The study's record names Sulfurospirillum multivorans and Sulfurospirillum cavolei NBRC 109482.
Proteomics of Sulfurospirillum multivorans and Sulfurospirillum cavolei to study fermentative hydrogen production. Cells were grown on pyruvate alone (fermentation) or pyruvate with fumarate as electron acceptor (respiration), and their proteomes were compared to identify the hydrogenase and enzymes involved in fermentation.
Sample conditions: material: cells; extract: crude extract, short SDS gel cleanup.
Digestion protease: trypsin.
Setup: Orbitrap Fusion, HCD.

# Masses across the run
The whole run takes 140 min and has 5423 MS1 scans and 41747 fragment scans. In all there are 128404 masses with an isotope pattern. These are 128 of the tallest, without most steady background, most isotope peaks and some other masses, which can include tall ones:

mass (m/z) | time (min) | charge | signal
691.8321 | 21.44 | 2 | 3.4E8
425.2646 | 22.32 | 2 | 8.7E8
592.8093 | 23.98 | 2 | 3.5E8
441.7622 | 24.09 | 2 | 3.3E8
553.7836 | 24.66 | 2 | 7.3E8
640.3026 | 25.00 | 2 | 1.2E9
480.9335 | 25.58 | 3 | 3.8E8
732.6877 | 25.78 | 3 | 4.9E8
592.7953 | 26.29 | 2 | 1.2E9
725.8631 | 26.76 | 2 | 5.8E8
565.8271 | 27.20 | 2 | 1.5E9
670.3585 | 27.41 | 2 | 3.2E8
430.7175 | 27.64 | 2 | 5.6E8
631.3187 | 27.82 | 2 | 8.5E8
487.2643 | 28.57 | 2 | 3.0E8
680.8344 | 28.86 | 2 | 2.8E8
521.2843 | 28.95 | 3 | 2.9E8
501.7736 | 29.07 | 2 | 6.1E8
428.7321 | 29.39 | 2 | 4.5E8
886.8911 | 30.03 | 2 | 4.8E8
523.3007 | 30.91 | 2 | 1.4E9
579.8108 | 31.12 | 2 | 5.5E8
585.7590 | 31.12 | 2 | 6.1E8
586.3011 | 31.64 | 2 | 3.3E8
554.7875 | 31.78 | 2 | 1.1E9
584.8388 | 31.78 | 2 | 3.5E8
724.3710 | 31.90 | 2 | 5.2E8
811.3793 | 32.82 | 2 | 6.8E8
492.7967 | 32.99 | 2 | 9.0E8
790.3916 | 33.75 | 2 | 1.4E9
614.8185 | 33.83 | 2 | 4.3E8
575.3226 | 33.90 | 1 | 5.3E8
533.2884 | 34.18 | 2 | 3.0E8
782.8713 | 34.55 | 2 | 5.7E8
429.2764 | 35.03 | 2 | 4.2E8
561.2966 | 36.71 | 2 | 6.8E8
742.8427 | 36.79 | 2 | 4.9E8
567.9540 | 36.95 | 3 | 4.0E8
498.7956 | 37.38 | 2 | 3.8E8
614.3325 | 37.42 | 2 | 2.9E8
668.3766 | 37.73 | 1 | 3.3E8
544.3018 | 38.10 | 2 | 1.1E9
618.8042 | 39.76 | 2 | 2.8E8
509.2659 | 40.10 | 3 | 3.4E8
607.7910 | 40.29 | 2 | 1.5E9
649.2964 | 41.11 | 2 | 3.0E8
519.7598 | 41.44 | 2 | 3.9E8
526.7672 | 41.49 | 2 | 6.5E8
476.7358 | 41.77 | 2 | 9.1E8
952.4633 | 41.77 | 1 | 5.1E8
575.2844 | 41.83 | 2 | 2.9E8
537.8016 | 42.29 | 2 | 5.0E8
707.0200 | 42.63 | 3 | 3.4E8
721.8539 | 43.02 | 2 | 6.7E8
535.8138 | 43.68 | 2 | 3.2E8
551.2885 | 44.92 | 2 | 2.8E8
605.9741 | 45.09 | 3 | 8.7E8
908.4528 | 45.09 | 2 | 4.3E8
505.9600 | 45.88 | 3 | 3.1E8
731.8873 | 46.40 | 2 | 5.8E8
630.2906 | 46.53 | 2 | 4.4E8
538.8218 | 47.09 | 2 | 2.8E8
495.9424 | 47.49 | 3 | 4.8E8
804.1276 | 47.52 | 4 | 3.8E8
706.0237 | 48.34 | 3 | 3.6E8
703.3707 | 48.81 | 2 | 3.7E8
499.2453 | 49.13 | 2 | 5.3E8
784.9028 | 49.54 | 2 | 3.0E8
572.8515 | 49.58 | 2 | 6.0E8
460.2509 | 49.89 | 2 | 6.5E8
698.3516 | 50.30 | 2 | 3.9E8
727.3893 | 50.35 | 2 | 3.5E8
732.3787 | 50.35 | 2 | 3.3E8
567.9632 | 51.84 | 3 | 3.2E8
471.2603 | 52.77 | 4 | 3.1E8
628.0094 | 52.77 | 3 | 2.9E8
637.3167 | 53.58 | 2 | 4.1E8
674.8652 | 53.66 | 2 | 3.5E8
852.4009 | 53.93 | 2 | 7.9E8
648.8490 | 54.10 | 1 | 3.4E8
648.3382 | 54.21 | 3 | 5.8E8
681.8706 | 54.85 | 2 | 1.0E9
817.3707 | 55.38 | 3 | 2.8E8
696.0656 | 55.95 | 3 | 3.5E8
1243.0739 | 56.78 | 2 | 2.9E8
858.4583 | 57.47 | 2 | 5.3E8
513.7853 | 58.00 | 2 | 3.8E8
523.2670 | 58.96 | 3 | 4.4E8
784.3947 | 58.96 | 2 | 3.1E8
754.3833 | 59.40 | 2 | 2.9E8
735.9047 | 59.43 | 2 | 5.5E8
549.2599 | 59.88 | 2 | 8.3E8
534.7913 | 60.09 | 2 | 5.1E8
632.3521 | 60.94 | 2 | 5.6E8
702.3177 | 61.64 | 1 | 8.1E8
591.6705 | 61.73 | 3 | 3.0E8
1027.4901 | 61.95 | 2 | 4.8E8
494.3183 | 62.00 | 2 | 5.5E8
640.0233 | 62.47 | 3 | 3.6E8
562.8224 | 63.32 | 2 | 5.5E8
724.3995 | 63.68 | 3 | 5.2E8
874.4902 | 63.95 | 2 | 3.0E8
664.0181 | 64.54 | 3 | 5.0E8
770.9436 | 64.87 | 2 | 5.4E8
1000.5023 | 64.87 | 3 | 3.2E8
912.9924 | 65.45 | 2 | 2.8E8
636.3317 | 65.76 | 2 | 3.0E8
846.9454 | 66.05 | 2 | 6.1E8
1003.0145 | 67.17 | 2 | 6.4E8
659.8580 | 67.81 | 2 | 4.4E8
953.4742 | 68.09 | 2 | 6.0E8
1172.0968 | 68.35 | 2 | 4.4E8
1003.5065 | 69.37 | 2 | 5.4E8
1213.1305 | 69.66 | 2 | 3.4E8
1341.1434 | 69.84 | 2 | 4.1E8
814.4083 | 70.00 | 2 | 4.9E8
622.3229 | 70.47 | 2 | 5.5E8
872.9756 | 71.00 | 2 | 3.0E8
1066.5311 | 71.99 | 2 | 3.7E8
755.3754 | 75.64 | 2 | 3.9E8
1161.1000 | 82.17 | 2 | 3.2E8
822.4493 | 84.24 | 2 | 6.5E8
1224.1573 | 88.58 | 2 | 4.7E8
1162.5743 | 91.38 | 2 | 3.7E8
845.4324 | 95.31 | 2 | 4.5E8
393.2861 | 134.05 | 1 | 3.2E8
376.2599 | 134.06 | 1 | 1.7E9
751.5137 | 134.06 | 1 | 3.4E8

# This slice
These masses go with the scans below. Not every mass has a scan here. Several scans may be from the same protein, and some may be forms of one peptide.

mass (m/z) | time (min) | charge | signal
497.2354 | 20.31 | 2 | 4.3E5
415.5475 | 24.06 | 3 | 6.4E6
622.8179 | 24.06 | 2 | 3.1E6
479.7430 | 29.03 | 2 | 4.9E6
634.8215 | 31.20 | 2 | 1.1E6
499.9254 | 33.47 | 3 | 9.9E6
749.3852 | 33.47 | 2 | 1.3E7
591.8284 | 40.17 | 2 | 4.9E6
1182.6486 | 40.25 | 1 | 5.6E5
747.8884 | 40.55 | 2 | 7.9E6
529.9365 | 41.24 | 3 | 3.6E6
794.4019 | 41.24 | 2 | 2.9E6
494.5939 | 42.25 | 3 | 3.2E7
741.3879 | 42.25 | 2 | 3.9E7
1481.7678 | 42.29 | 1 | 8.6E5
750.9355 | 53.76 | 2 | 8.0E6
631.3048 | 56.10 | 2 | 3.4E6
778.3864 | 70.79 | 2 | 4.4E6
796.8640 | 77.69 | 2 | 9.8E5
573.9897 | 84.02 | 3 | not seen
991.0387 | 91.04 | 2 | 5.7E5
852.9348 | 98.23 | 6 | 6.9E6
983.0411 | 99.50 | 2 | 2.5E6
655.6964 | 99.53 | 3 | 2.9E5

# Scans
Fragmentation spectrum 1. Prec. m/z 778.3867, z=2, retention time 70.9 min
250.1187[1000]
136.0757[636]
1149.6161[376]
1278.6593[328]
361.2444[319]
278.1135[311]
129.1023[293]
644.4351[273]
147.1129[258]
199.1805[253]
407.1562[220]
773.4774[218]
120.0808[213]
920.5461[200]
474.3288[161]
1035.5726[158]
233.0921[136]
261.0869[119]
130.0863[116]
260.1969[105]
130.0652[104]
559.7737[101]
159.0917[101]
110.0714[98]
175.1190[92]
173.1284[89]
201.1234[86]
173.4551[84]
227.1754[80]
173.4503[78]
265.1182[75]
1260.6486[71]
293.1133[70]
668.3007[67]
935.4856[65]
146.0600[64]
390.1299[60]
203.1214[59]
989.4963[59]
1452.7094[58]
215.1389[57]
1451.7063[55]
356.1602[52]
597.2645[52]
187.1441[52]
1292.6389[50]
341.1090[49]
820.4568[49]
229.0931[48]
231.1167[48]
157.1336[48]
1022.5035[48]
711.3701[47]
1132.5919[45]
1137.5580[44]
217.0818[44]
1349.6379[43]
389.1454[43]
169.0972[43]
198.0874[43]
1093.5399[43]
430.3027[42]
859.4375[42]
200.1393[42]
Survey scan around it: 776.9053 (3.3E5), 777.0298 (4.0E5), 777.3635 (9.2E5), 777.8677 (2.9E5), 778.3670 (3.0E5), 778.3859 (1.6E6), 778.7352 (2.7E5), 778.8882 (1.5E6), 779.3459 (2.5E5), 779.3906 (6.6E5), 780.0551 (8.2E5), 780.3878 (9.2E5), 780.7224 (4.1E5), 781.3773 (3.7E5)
Assignment: NYENDFEGLITLK (prob. 99%)
From: Peptidoglycan glycosyltransferase (SMUL_2303, A0AA86AQ06)
Peak annotations: 120.0808 [immonium F], 129.1023 [y1-H2O], 130.0863 [y1-NH3], 136.0757 [immonium Y], 147.1129 [y1], 187.1441 [int(IT-CO)], 199.1805 [int(LI-CO)], 215.1389 [int(IT)], 227.1754 [int(LI)], 250.1187 [a2], 260.1969 [y2], 261.0869 [b2-NH3], 265.1182 [int(YE-CO)], 278.1135 [b2], 293.1133 [int(YE)], 361.2444 [y3], 389.1454 [b3-H2O], 390.1299 [b3-NH3], 407.1562 [b3], 474.3288 [y4], 644.4351 [y6], 773.4774 [y7], 920.5461 [y8], 1035.5726 [y9], 1132.5919 [y10-NH3], 1149.6161 [y10], 1260.6486 [y11-H2O], 1278.6593 [y11]

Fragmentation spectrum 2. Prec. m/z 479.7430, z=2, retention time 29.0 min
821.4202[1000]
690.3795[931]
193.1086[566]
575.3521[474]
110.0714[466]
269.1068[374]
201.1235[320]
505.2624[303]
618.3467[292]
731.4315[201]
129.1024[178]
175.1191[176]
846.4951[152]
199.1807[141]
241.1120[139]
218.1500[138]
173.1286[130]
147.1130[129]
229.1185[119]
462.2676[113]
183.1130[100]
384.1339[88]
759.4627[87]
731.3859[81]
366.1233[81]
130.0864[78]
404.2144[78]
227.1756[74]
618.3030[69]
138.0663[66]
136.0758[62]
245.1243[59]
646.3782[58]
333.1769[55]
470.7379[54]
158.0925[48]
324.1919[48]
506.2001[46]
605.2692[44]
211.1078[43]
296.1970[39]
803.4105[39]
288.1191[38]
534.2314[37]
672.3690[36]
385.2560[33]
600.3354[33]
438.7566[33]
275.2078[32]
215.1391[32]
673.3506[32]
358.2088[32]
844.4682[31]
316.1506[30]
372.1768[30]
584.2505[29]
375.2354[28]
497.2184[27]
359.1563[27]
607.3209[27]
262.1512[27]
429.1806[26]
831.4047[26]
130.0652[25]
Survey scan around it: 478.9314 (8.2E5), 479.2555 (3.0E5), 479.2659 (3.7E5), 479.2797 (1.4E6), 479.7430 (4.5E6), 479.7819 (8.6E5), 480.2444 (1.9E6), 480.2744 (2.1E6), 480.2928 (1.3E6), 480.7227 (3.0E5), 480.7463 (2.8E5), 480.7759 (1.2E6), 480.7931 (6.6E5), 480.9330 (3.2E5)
Assignment: HMDLSLSR (prob. 99%)
From: Peptidoglycan glycosyltransferase (SMUL_2303, A0AA86AQ06)
Peak annotations: 110.0714 [immonium H], 158.0925 [y1-NH3], 173.1286 [int(LS-CO)], 175.1191 [y1], 183.1130 [int(LS-H2O)], 201.1235 [int(LS)], 229.1185 [int(DL)], 241.1120 [a2], 245.1243 [y2-NH3], 262.1512 [y2], 269.1068 [b2], 316.1506 [int(DLS)], 358.2088 [y3-NH3], 366.1233 [b3-H2O], 375.2354 [y3], 384.1339 [b3], 462.2676 [y4], 470.7379 [parent-H2O++], 497.2184 [b4], 575.3521 [y5], 584.2505 [b5], 672.3690 [y6-H2O], 673.3506 [y6-NH3], 690.3795 [y6], 803.4105 [y7-H2O], 821.4202 [y7]

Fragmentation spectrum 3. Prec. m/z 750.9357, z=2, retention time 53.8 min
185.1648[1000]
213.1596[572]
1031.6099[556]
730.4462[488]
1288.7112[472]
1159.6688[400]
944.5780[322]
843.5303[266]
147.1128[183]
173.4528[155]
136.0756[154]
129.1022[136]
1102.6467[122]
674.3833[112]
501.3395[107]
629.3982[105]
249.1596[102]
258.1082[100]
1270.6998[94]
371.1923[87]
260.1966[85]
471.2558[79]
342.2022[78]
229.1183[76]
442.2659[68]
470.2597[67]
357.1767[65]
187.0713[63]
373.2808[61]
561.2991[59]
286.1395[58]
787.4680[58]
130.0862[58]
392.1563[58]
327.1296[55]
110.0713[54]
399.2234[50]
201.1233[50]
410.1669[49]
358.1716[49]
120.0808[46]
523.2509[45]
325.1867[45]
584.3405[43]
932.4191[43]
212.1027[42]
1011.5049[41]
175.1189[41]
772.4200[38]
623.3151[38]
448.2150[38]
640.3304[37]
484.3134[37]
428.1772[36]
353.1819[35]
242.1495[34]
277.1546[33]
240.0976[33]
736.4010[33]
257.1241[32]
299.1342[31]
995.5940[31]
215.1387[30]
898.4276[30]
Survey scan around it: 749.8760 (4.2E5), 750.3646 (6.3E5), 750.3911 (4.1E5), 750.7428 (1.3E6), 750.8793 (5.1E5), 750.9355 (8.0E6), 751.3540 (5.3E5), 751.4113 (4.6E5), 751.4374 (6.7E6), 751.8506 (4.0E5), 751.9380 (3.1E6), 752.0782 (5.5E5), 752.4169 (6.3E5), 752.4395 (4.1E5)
Assignment: LVEGASTITQQLIK (prob. 99%)
From: Peptidoglycan glycosyltransferase (SMUL_2303, A0AA86AQ06)
Peak annotations: 129.1022 [y1-H2O], 130.0862 [y1-NH3], 147.1128 [y1], 185.1648 [a2], 187.0713 [int(EG)], 201.1233 [int(VE-CO)], 213.1596 [b2], 215.1387 [int(TI)], 229.1183 [int(VE)], 240.0976 [int(EGA-H2O)], 242.1495 [int(QL)], 257.1241 [int(QQ)], 258.1082 [int(EGA)], 260.1966 [y2], 286.1395 [int(VEG)], 342.2022 [b3], 357.1767 [int(VEGA)], 358.1716 [int(TQQ)], 373.2808 [y3], 399.2234 [b4], 442.2659 [a5], 470.2597 [b5], 471.2558 [int(ITQQ)], 484.3134 [y4-NH3], 501.3395 [y4], 629.3982 [y5], 640.3304 [b7-H2O], 730.4462 [y6], 843.5303 [y7], 944.5780 [y8], 1031.6099 [y9], 1102.6467 [y10], 1159.6688 [y11], 1270.6998 [y12-H2O], 1288.7112 [y12]

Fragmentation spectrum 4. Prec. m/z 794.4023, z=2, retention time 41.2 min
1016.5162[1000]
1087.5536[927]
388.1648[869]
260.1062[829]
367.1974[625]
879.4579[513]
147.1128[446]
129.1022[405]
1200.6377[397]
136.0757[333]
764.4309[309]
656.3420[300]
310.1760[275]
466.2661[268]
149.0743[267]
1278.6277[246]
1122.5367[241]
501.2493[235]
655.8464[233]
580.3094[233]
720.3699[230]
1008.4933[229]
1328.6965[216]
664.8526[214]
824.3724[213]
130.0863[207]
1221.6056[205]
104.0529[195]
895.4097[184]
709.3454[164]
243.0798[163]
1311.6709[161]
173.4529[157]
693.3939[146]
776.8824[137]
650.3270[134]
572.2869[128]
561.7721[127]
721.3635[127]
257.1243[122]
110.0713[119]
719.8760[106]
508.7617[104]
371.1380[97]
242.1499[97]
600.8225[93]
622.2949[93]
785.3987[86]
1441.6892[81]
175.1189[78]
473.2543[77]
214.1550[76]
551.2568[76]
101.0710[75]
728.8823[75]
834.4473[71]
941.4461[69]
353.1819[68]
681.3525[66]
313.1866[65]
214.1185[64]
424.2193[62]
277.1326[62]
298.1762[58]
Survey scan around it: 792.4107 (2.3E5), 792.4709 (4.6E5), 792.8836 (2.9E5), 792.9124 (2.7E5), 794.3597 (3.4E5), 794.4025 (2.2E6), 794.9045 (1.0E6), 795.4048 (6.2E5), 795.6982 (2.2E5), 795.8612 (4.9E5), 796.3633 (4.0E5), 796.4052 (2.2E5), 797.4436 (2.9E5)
Assignment: MQQLAHDALNVGYK (prob. 99%)
From: Peptidoglycan glycosyltransferase (SMUL_2303, A0AA86AQ06)
Peak annotations: 101.0710 [immonium Q], 104.0529 [immonium M], 110.0713 [immonium H], 129.1022 [y1-H2O], 130.0863 [y1-NH3], 136.0757 [immonium Y], 147.1128 [y1], 214.1185 [int(NV)], 214.1550 [int(QL-CO)], 242.1499 [int(QL)], 243.0798 [b2-NH3], 257.1243 [int(QQ)], 260.1062 [b2], 310.1760 [y2], 313.1866 [int(QLA)], 367.1974 [y3], 371.1380 [b3-NH3], 388.1648 [b3], 466.2661 [y4], 473.2543 [a4], 501.2493 [b4], 508.7617 [y9++], 561.7721 [b10++], 572.2869 [b5], 580.3094 [y5], 600.8225 [y11++], 655.8464 [y12-H2O++], 656.3420 [y12-NH3++], 664.8526 [y12++], 681.3525 [a6], 693.3939 [y6], 709.3454 [b6], 719.8760 [y13-H2O++], 720.3699 [y13-NH3++], 728.8823 [y13++], 764.4309 [y7], 785.3987 [parent-H2O++], 824.3724 [b7], 879.4579 [y8], 895.4097 [b8], 1008.4933 [b9], 1016.5162 [y9], 1087.5536 [y10], 1122.5367 [b10], 1200.6377 [y11], 1221.6056 [b11], 1278.6277 [b12], 1311.6709 [y12-NH3], 1328.6965 [y12], 1441.6892 [b13]

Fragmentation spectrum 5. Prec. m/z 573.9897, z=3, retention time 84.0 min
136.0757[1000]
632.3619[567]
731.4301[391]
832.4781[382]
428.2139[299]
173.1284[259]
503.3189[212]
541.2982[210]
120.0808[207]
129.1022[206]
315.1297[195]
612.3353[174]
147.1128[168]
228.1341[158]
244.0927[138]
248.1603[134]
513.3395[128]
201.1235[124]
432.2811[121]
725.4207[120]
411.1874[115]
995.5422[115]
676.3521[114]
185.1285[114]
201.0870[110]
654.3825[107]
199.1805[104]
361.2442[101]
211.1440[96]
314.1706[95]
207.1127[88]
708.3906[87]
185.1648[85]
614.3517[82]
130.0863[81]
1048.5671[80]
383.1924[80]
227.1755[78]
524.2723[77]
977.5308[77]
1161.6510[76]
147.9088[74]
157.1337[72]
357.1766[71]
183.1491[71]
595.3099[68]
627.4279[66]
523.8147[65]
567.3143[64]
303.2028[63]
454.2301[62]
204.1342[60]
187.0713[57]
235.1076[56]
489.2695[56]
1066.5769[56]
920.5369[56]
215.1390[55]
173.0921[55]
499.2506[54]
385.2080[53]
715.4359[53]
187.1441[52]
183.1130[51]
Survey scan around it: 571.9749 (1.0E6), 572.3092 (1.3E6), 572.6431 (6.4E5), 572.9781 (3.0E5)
Assignment: INEAILAYTVEAALTK (prob. 99%)
From: Peptidoglycan glycosyltransferase (SMUL_2303, A0AA86AQ06)
Peak annotations: 129.1022 [y1-H2O], 130.0863 [y1-NH3], 136.0757 [immonium Y], 147.1128 [y1], 157.1337 [int(AI-CO)], 173.0921 [int(EA-CO)], 173.1284 [int(TV-CO)], 183.1130 [int(TV-H2O)], 185.1285 [int(AI)], 187.1441 [int(LT-CO)], 199.1805 [int(IL-CO)], 201.0870 [int(EA)], 201.1235 [int(TV)], 207.1127 [int(AY-CO)], 215.1390 [int(LT)], 227.1755 [int(IL)], 228.1341 [b2], 235.1076 [int(AY)], 244.0927 [int(NE)], 248.1603 [y2], 314.1706 [int(EAI)], 315.1297 [int(NEA)], 357.1766 [b3], 361.2442 [y3], 385.2080 [int(EAAL)], 411.1874 [b4-NH3], 428.2139 [b4], 432.2811 [y4], 489.2695 [y9-H2O++], 503.3189 [y5], 524.2723 [b5-NH3], 541.2982 [b5], 614.3517 [y6-H2O], 632.3619 [y6], 654.3825 [b6], 708.3906 [b7-NH3], 725.4207 [b7], 731.4301 [y7], 832.4781 [y8], 977.5308 [y9-H2O], 995.5422 [y9], 1048.5671 [y10-H2O], 1066.5769 [y10], 1161.6510 [y11-H2O]

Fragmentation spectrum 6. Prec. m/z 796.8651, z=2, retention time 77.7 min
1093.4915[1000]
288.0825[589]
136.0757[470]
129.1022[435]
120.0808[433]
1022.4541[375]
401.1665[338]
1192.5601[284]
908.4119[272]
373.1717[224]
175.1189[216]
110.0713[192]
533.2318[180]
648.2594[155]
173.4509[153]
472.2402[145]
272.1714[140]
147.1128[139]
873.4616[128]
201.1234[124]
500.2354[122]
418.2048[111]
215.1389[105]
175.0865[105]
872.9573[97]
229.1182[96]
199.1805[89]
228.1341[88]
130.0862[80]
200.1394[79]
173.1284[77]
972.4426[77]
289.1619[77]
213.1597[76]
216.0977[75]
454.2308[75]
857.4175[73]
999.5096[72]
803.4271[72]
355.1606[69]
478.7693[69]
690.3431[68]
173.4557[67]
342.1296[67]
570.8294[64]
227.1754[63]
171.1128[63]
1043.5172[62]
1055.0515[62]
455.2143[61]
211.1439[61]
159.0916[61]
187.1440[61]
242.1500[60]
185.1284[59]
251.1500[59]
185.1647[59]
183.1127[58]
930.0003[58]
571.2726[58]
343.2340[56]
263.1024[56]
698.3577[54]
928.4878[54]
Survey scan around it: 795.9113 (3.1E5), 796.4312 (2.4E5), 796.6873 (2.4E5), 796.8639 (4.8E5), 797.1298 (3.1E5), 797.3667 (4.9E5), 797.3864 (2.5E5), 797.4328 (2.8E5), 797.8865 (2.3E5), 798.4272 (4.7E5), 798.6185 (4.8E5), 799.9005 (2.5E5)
Assignment: N(+0.98)GDLVANLFDDENR (prob. 98%)
From: Peptidoglycan glycosyltransferase (SMUL_2303, A0AA86AQ06)
Peak annotations: 120.0808 [immonium F], 171.1128 [int(VA)], 175.1189 [y1], 185.1647 [int(LV-CO)], 200.1394 [int(NL-CO)], 201.1234 [int(DL-CO)], 213.1597 [int(LV)], 228.1341 [int(NL)], 229.1182 [int(DL)], 263.1024 [int(FD)], 288.0825 [b3], 289.1619 [y2], 373.1717 [a4], 401.1665 [b4], 418.2048 [y3], 472.2402 [a5], 500.2354 [b5], 533.2318 [y4], 571.2726 [b6], 648.2594 [y5], 908.4119 [y7], 1022.4541 [y8], 1093.4915 [y9], 1192.5601 [y10]

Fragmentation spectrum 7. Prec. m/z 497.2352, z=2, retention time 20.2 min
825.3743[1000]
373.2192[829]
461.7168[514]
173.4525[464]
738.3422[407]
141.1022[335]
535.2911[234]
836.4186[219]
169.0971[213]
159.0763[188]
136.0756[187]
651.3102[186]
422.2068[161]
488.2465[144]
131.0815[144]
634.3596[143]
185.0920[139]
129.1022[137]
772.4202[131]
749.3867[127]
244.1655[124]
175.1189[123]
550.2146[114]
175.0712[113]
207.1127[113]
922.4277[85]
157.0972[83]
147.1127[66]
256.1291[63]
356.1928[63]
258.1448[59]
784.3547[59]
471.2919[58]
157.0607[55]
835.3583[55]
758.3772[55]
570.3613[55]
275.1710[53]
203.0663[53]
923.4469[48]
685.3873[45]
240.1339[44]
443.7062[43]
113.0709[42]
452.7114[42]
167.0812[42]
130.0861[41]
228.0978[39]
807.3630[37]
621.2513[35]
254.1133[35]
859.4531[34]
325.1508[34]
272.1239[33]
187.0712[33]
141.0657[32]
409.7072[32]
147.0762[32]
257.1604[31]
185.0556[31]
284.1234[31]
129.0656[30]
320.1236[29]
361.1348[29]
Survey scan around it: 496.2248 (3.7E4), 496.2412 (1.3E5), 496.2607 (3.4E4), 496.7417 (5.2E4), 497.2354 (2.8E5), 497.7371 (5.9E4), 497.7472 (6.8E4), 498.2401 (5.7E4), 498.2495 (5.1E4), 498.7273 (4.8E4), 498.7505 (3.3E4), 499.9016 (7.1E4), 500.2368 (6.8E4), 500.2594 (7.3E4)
Assignment: APSSYDPTR (prob. 99%)
From: Peptidoglycan glycosyltransferase (SMUL_2303, A0AA86AQ06)
Peak annotations: 136.0756 [immonium Y], 141.1022 [a2], 147.0762 [int(SS-CO)], 157.0607 [int(SS-H2O)], 157.0972 [int(PS-CO)], 167.0812 [int(PS-H2O)], 169.0971 [b2], 175.0712 [int(SS)], 175.1189 [y1], 185.0920 [int(PS)], 254.1133 [int(PSS-H2O)], 256.1291 [b3], 272.1239 [int(PSS)], 325.1508 [b4-H2O], 356.1928 [y3-NH3], 373.2192 [y3], 452.7114 [y8-H2O++], 461.7168 [y8++], 488.2465 [y4], 550.2146 [int(PSSYD)], 621.2513 [b6], 651.3102 [y5], 738.3422 [y6], 807.3630 [y7-H2O], 825.3743 [y7], 922.4277 [y8]
Likely also present: ASSDVLM(+15.99)QK (2+), giving 147.1127 [y1], 159.0763 [b2], 275.1710 [y2], 361.1348 [b4], 422.2068 [y3], 535.2911 [y4], 634.3596 [y5], 749.3867 [y6], 836.4186 [y7], 923.4469 [y8]

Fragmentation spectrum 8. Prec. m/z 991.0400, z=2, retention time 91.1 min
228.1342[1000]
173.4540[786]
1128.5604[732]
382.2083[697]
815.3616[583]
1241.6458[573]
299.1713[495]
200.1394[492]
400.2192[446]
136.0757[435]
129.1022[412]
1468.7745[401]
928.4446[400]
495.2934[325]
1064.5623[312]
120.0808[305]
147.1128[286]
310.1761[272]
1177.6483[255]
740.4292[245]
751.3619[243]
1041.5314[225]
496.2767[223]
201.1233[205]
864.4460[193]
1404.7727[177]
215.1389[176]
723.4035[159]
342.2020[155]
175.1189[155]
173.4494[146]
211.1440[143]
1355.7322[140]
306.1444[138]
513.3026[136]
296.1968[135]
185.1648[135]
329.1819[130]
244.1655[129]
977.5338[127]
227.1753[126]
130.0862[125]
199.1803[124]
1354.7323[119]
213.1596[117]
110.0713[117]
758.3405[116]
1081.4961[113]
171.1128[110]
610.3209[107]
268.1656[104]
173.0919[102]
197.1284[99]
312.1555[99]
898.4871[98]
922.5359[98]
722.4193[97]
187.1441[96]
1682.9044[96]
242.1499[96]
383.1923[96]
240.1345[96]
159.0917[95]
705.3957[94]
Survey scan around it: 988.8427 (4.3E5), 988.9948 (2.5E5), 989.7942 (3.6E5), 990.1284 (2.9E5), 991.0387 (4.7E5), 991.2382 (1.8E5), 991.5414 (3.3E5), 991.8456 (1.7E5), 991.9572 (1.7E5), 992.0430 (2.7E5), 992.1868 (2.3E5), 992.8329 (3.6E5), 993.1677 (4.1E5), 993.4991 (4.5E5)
Assignment: NLATINLLSLLGM(+15.99)DSVYK (prob. 99%)
From: Peptidoglycan glycosyltransferase (SMUL_2303, A0AA86AQ06)
Peak annotations: 129.1022 [y1-H2O], 130.0862 [y1-NH3], 136.0757 [immonium Y], 147.1128 [y1], 171.1128 [int(LG)], 173.0919 [int(AT)], 187.1441 [int(TI-CO)], 197.1284 [int(TI-H2O)], 199.1803 [int(LL-CO)], 200.1394 [a2], 201.1233 [int(LS)], 215.1389 [int(TI)], 227.1753 [int(LL)], 228.1342 [b2], 299.1713 [b3], 310.1761 [y2], 329.1819 [int(TIN)], 382.2083 [b4-H2O], 383.1923 [b4-NH3], 400.2192 [b4], 495.2934 [b5-H2O], 496.2767 [y4], 513.3026 [b5], 610.3209 [b6-NH3], 722.4193 [b7-H2O], 723.4035 [b7-NH3], 740.4292 [b7], 751.3619 [y7-CH4SO], 758.3405 [y6], 815.3616 [y7], 864.4460 [y8-CH4SO], 922.5359 [b9-H2O], 928.4446 [y8], 977.5338 [y9-CH4SO], 1041.5314 [y9], 1064.5623 [y10-CH4SO], 1128.5604 [y10], 1177.6483 [y11-CH4SO], 1241.6458 [y11], 1354.7323 [y12], 1355.7322 [y12 iso1], 1404.7727 [y13-CH4SO], 1468.7745 [y13], 1682.9044 [y15]

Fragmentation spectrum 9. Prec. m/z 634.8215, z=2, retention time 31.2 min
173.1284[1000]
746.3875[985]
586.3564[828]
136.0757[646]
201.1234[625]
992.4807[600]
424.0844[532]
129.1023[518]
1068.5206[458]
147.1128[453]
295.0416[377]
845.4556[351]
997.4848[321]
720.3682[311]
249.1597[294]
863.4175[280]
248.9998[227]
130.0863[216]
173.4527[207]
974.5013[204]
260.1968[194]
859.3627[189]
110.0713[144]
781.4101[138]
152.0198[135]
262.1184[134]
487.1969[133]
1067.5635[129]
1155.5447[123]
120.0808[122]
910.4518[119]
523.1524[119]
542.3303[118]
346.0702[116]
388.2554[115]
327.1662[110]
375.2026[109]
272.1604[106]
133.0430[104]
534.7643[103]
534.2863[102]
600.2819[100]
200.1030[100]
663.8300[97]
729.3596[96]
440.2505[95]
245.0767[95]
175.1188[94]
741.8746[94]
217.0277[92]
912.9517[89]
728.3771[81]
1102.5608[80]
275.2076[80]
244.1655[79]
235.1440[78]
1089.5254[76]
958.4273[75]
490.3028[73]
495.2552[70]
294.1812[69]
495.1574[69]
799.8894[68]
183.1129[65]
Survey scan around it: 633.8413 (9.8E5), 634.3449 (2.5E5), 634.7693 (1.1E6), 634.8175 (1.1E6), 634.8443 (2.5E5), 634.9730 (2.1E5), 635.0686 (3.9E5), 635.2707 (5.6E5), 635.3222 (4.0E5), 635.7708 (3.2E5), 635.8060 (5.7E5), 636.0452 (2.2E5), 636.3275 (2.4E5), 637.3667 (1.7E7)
Assignment: SLASEYDDIKK (prob. 99%)
From: Peptidoglycan glycosyltransferase (SMUL_2303, A0AA86AQ06)
Peak annotations: 129.1023 [y1-H2O], 130.0863 [y1-NH3], 136.0757 [immonium Y], 147.1128 [y1], 173.1284 [a2], 183.1129 [b2-H2O], 201.1234 [b2], 244.1655 [a3], 272.1604 [b3], 275.2076 [y2], 534.7643 [y9++], 781.4101 [y6], 910.4518 [y7], 997.4848 [y8], 1068.5206 [y9]

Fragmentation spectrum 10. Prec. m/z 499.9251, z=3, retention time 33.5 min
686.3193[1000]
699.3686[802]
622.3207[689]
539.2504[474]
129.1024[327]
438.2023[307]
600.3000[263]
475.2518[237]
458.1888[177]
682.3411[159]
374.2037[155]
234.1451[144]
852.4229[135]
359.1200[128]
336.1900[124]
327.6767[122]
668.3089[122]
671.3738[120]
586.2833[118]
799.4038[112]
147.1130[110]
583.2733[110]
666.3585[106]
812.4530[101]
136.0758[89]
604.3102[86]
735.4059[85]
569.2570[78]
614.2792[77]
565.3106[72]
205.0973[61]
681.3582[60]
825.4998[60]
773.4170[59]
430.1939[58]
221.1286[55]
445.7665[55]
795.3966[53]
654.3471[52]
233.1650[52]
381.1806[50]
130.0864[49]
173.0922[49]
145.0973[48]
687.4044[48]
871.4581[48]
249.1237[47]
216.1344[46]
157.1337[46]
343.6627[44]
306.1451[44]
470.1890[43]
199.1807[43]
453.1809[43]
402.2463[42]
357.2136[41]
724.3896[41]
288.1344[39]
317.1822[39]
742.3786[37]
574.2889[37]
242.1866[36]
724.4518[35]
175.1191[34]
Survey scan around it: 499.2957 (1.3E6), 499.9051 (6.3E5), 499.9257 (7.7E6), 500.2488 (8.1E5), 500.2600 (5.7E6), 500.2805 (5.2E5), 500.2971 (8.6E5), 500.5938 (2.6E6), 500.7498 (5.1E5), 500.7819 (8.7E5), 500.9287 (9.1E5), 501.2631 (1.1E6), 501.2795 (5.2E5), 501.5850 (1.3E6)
Assignment: IKDENVIFTGM(+15.99)SK (prob. 99%)
From: Large ribosomal subunit protein uL15 (rplO, A0AA86AQG8)
Peak annotations: 129.1024 [y1-H2O], 130.0864 [y1-NH3], 147.1130 [y1], 216.1344 [y2-H2O], 221.1286 [int(FT-CO)], 234.1451 [y2], 242.1866 [b2], 249.1237 [int(FT)], 288.1344 [int(FTG-H2O)], 306.1451 [int(FTG)], 317.1822 [y3-CH4SO], 343.6627 [y6++], 357.2136 [b3], 359.1200 [int(DEN)], 374.2037 [y4-CH4SO], 381.1806 [y3], 438.2023 [y4], 453.1809 [int(FTGM(+15.99))], 458.1888 [int(DENV)], 475.2518 [y5-CH4SO], 539.2504 [y5], 583.2733 [b5-NH3], 600.3000 [b5], 622.3207 [y6-CH4SO], 668.3089 [y6-H2O], 671.3738 [a6], 681.3582 [b6-H2O], 682.3411 [b6-NH3], 686.3193 [y6], 699.3686 [b6], 735.4059 [y7-CH4SO], 799.4038 [y7], 812.4530 [b7]
Likely also present: FGETYINR (2+), giving 175.1191 [y1], 205.0973 [b2], 402.2463 [y3], 565.3106 [y4], 666.3585 [y5], 795.3966 [y6], 852.4229 [y7]

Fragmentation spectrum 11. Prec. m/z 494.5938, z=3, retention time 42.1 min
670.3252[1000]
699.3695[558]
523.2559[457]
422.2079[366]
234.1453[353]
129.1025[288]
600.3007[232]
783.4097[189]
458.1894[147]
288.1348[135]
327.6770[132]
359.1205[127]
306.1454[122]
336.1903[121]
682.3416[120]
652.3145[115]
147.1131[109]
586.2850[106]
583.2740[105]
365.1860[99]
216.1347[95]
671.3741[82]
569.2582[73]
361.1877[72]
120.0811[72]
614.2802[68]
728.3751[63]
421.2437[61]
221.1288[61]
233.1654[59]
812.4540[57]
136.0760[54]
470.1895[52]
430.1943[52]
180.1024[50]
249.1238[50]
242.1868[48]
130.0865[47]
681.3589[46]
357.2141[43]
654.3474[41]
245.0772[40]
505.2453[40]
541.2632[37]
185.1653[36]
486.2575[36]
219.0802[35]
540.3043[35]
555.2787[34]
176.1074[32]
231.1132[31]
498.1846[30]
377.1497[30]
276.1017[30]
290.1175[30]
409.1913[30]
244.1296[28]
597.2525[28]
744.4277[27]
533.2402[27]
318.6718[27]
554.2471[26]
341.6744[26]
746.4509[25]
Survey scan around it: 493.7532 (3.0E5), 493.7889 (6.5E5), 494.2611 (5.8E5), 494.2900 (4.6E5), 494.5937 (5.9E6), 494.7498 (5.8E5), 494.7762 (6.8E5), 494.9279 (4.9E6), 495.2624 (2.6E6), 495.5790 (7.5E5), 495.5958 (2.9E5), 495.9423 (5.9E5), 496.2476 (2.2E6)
Relative to scan 10, this peptide measures about 15.99 Da lighter. Shared peaks include that scan's b2, b3, b5, b6, b7, y1 and y2. Moved by the same mass: that scan's y3 to 365.1860, y4 to 422.2079, y5 to 523.2559, y6 to 670.3252, y7 to 783.4097.
Assignment: IKDENVIFTGMSK (prob. 99%)
From: Large ribosomal subunit protein uL15 (rplO, A0AA86AQG8)
Peak annotations: 120.0811 [immonium F], 129.1025 [y1-H2O], 130.0865 [y1-NH3], 147.1131 [y1], 216.1347 [y2-H2O], 219.0802 [int(MS)], 221.1288 [int(FT-CO)], 231.1132 [int(FT-H2O)], 234.1453 [y2], 242.1868 [b2], 244.1296 [int(KD)], 245.0772 [int(DE)], 249.1238 [int(FT)], 276.1017 [int(GMS)], 288.1348 [int(FTG-H2O)], 290.1175 [int(TGM)], 306.1454 [int(FTG)], 341.6744 [b6-NH3++], 357.2141 [b3], 359.1205 [int(DEN)], 365.1860 [y3], 377.1497 [int(TGMS)], 422.2079 [y4], 458.1894 [int(DENV)], 486.2575 [b4], 505.2453 [y5-H2O], 523.2559 [y5], 583.2740 [b5-NH3], 600.3007 [b5], 652.3145 [y6-H2O], 670.3252 [y6], 671.3741 [a6], 681.3589 [b6-H2O], 682.3416 [b6-NH3], 699.3695 [b6], 783.4097 [y7], 812.4540 [b7]

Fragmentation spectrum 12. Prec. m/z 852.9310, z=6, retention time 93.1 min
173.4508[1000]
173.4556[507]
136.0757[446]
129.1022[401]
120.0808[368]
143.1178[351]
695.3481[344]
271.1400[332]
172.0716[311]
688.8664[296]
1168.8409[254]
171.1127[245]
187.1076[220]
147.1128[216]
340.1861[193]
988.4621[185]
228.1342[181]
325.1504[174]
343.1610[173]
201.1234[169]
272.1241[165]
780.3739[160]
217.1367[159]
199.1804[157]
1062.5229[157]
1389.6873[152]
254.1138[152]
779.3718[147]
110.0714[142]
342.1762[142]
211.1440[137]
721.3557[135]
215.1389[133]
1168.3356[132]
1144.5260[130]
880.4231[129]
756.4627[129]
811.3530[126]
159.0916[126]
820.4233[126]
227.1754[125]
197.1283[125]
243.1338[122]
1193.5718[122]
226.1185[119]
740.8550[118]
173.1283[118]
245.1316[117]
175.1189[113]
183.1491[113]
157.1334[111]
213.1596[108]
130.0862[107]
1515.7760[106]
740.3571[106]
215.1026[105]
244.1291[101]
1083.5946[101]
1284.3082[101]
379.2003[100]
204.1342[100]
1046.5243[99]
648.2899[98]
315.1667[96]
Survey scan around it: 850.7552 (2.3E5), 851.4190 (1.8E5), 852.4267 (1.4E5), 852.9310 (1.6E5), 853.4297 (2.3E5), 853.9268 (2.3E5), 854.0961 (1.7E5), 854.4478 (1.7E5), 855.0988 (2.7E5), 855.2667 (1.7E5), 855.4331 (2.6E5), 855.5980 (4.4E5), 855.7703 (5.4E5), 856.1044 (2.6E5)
Assignment: unidentified

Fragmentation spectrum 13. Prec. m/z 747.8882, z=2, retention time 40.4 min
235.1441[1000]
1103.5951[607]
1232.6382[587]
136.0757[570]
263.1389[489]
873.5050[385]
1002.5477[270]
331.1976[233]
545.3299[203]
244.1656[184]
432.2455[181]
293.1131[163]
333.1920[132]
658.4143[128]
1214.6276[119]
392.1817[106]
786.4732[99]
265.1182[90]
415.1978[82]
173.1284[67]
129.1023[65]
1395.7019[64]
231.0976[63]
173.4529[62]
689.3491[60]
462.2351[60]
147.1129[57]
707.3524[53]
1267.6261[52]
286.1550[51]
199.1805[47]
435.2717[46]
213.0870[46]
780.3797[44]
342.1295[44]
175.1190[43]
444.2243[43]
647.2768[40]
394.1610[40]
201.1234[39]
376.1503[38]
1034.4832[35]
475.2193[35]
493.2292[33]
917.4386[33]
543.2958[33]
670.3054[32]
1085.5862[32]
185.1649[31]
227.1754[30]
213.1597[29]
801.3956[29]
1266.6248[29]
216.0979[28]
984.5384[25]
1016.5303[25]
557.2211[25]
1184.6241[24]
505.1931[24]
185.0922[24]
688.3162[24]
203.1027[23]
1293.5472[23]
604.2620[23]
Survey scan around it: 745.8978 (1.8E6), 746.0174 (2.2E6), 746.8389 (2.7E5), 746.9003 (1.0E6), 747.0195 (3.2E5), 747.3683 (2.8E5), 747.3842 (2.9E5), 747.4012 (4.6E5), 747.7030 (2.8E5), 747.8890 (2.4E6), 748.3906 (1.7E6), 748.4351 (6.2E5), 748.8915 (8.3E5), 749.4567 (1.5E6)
Assignment: VYETESQILTSPK (prob. 99%)
From: Peptidoglycan glycosyltransferase (SMUL_2303, A0AA86AQ06)
Peak annotations: 129.1023 [y1-H2O], 136.0757 [immonium Y], 147.1129 [y1], 185.0922 [int(SP)], 199.1805 [int(IL-CO)], 203.1027 [int(ET-CO)], 213.0870 [int(ET-H2O)], 216.0979 [int(SQ)], 227.1754 [int(IL)], 231.0976 [int(ET)], 235.1441 [a2], 244.1656 [y2], 263.1389 [b2], 265.1182 [int(YE-CO)], 293.1131 [int(YE)], 331.1976 [y3], 376.1503 [int(YET-H2O)], 392.1817 [b3], 394.1610 [int(YET)], 432.2455 [y4], 475.2193 [b4-H2O], 493.2292 [b4], 543.2958 [y10-H2O++], 545.3299 [y5], 604.2620 [b5-H2O], 658.4143 [y6], 689.3491 [y12-H2O++], 786.4732 [y7], 873.5050 [y8], 984.5384 [y9-H2O], 1002.5477 [y9], 1085.5862 [y10-H2O], 1103.5951 [y10], 1214.6276 [y11-H2O], 1232.6382 [y11], 1395.7019 [y12]

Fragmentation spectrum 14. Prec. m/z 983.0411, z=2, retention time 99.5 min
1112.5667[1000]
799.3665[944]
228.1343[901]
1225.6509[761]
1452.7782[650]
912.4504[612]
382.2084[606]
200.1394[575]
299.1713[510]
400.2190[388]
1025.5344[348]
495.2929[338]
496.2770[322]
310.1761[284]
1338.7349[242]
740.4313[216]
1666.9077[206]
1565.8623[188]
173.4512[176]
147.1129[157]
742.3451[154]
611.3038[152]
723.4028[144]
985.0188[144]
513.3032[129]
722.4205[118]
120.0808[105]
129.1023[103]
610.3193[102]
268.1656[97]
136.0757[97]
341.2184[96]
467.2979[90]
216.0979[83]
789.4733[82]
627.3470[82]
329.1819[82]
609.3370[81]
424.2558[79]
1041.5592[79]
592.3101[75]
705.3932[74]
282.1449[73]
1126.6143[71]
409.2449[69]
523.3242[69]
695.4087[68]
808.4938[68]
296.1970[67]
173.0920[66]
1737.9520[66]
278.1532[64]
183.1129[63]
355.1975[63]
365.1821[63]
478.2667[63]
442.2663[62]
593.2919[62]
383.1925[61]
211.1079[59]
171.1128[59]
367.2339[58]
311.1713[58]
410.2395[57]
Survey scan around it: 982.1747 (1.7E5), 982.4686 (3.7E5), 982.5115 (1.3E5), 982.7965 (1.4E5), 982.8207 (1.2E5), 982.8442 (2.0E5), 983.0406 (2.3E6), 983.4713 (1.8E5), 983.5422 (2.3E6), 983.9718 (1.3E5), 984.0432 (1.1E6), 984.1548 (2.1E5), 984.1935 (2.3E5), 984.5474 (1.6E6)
Relative to scan 8, this peptide measures about 16.00 Da lighter. The peaks in common include that scan's b2, b3, b4, b5, b7, y1, y2 and y4. Shifted by that mass: that scan's y6 to 742.3451, y7 to 799.3665, y8 to 912.4504, y9 to 1025.5344, y10 to 1112.5667.
Assignment: NLATINLLSLLGMDSVYK (prob. 99%)
From: Peptidoglycan glycosyltransferase (SMUL_2303, A0AA86AQ06)
Peak annotations: 129.1023 [y1-H2O], 136.0757 [immonium Y], 147.1129 [y1], 171.1128 [int(LG)], 173.0920 [int(AT)], 200.1394 [a2], 211.1079 [b2-NH3], 228.1343 [b2], 282.1449 [b3-NH3], 299.1713 [b3], 310.1761 [y2], 311.1713 [int(TIN-H2O)], 329.1819 [int(TIN)], 341.2184 [int(INL)], 382.2084 [b4-H2O], 383.1925 [b4-NH3], 400.2190 [b4], 409.2449 [y3], 442.2663 [int(TINL)], 478.2667 [y4-H2O], 495.2929 [b5-H2O], 496.2770 [y4], 513.3032 [b5], 593.2919 [y5-H2O], 609.3370 [b6-H2O], 610.3193 [b6-NH3], 611.3038 [y5], 627.3470 [b6], 722.4205 [b7-H2O], 723.4028 [b7-NH3], 740.4313 [b7], 742.3451 [y6], 799.3665 [y7], 912.4504 [y8], 1025.5344 [y9], 1112.5667 [y10], 1225.6509 [y11], 1338.7349 [y12], 1452.7782 [y13], 1565.8623 [y14], 1666.9077 [y15], 1737.9520 [y16]

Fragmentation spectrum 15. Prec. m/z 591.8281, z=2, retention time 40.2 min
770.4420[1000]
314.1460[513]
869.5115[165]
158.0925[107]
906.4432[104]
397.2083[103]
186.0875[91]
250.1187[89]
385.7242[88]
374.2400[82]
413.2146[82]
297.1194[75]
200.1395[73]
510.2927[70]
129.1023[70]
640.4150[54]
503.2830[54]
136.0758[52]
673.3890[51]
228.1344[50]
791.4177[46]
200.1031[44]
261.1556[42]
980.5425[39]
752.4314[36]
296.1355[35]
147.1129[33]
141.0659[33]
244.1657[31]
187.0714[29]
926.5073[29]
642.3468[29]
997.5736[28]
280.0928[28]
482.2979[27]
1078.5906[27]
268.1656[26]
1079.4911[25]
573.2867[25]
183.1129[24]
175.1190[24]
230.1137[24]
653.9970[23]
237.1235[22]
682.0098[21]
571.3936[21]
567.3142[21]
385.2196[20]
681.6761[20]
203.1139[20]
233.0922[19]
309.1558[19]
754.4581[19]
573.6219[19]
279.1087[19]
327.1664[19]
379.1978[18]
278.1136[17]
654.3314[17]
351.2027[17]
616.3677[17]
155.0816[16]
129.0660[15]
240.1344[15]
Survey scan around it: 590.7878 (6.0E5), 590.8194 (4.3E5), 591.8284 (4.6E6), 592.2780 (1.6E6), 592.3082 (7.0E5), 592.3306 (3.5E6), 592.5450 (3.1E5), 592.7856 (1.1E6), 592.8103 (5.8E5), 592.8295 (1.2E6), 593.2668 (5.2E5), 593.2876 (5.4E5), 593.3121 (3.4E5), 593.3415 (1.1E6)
Assignment: NAQVPGIEIGGK (prob. 99%)
From: Peptidoglycan glycosyltransferase (SMUL_2303, A0AA86AQ06)
Peak annotations: 129.1023 [y1-H2O], 147.1129 [y1], 155.0816 [int(PG)], 158.0925 [a2], 186.0875 [b2], 200.1031 [int(AQ)], 200.1395 [int(QV-CO)], 228.1344 [int(QV)], 261.1556 [y3], 268.1656 [int(PGI)], 296.1355 [b3-H2O], 297.1194 [b3-NH3], 314.1460 [b3], 374.2400 [y4], 385.2196 [a4], 385.7242 [y8++], 397.2083 [int(PGIE)], 413.2146 [b4], 503.2830 [y5], 510.2927 [int(PGIEI)], 567.3142 [int(PGIEIG)], 616.3677 [y6], 673.3890 [y7], 752.4314 [y8-H2O], 770.4420 [y8], 869.5115 [y9], 980.5425 [y10-NH3], 997.5736 [y10]

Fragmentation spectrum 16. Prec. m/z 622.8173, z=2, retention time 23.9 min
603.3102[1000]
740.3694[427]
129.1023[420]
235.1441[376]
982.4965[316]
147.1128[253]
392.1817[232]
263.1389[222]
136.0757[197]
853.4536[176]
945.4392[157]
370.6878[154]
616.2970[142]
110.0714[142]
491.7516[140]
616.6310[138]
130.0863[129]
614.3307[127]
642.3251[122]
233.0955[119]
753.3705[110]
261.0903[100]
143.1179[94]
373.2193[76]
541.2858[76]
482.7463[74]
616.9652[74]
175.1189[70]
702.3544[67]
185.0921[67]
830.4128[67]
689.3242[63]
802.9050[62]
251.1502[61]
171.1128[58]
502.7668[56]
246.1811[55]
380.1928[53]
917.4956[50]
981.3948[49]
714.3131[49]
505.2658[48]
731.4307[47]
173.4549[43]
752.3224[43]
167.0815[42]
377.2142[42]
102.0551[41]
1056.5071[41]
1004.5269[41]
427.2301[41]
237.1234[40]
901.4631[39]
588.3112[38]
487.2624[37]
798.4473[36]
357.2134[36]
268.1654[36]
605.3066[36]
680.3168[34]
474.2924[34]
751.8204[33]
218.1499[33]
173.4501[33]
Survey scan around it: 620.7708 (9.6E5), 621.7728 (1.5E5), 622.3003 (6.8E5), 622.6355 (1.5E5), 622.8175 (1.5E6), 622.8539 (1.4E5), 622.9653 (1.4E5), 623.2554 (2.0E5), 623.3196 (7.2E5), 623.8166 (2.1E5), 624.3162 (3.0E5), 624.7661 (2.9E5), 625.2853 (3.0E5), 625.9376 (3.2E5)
Assignment: YVELHPETTR (prob. 99%)
From: Peptidoglycan glycosyltransferase (SMUL_2303, A0AA86AQ06)
Peak annotations: 102.0551 [immonium E], 110.0714 [immonium H], 136.0757 [immonium Y], 175.1189 [y1], 235.1441 [a2], 251.1502 [int(LH)], 263.1389 [b2], 370.6878 [y6++], 377.2142 [y3], 380.1928 [int(ELH)], 392.1817 [b3], 427.2301 [y7++], 482.7463 [y8-H2O++], 491.7516 [y8++], 505.2658 [b4], 541.2858 [y9++], 603.3102 [y5], 614.3307 [a5], 642.3251 [b5], 740.3694 [y6], 853.4536 [y7], 982.4965 [y8]
Likely also present: EMVKDEESGEEKEVVK (3+), giving 147.1128 [y1], 246.1811 [y2], 261.0903 [b2], 474.2924 [y4], 731.4307 [y6], 917.4956 [y8], 1004.5269 [y9]

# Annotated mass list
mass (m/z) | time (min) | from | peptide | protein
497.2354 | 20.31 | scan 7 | APSSYDPTR | Peptidoglycan glycosyltransferase (A0AA86AQ06)
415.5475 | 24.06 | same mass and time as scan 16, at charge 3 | YVELHPETTR | Peptidoglycan glycosyltransferase (A0AA86AQ06)
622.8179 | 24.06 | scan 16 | YVELHPETTR | Peptidoglycan glycosyltransferase (A0AA86AQ06)
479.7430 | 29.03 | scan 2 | HMDLSLSR | Peptidoglycan glycosyltransferase (A0AA86AQ06)
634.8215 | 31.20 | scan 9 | SLASEYDDIKK | Peptidoglycan glycosyltransferase (A0AA86AQ06)
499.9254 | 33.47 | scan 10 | IKDENVIFTGM(+15.99)SK | rplO
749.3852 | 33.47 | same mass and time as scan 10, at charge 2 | IKDENVIFTGM(+15.99)SK | rplO
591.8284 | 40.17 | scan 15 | NAQVPGIEIGGK | Peptidoglycan glycosyltransferase (A0AA86AQ06)
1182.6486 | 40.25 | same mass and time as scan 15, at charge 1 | NAQVPGIEIGGK | Peptidoglycan glycosyltransferase (A0AA86AQ06)
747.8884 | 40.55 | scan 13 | VYETESQILTSPK | Peptidoglycan glycosyltransferase (A0AA86AQ06)
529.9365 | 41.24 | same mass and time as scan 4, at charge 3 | MQQLAHDALNVGYK | Peptidoglycan glycosyltransferase (A0AA86AQ06)
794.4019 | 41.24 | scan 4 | MQQLAHDALNVGYK | Peptidoglycan glycosyltransferase (A0AA86AQ06)
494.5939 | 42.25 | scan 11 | IKDENVIFTGMSK | rplO
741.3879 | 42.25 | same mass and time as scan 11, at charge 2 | IKDENVIFTGMSK | rplO
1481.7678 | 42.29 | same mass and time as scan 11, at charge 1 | IKDENVIFTGMSK | rplO
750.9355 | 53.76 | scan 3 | LVEGASTITQQLIK | Peptidoglycan glycosyltransferase (A0AA86AQ06)
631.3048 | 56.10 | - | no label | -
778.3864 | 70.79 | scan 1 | NYENDFEGLITLK | Peptidoglycan glycosyltransferase (A0AA86AQ06)
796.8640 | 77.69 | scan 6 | N(+0.98)GDLVANLFDDENR | Peptidoglycan glycosyltransferase (A0AA86AQ06)
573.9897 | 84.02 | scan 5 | INEAILAYTVEAALTK | Peptidoglycan glycosyltransferase (A0AA86AQ06)
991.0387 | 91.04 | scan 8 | NLATINLLSLLGM(+15.99)DSVYK | Peptidoglycan glycosyltransferase (A0AA86AQ06)
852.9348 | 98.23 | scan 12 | no label | -
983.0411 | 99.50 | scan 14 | NLATINLLSLLGMDSVYK | Peptidoglycan glycosyltransferase (A0AA86AQ06)
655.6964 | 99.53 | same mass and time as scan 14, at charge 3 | NLATINLLSLLGMDSVYK | Peptidoglycan glycosyltransferase (A0AA86AQ06)

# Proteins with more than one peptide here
- Scans 1, 2, 3, 4, 5, 6, 7, 8, 9, 13, 14, 15 and 16: 12 peptides of Peptidoglycan glycosyltransferase (SMUL_2303, A0AA86AQ06). These scans cover residues 48-61, 109-122, 136-151, 200-216, 265-275, 288-301, 397-409, 417-434, 493-505, 525-536 and 590-599 of its 641 residues.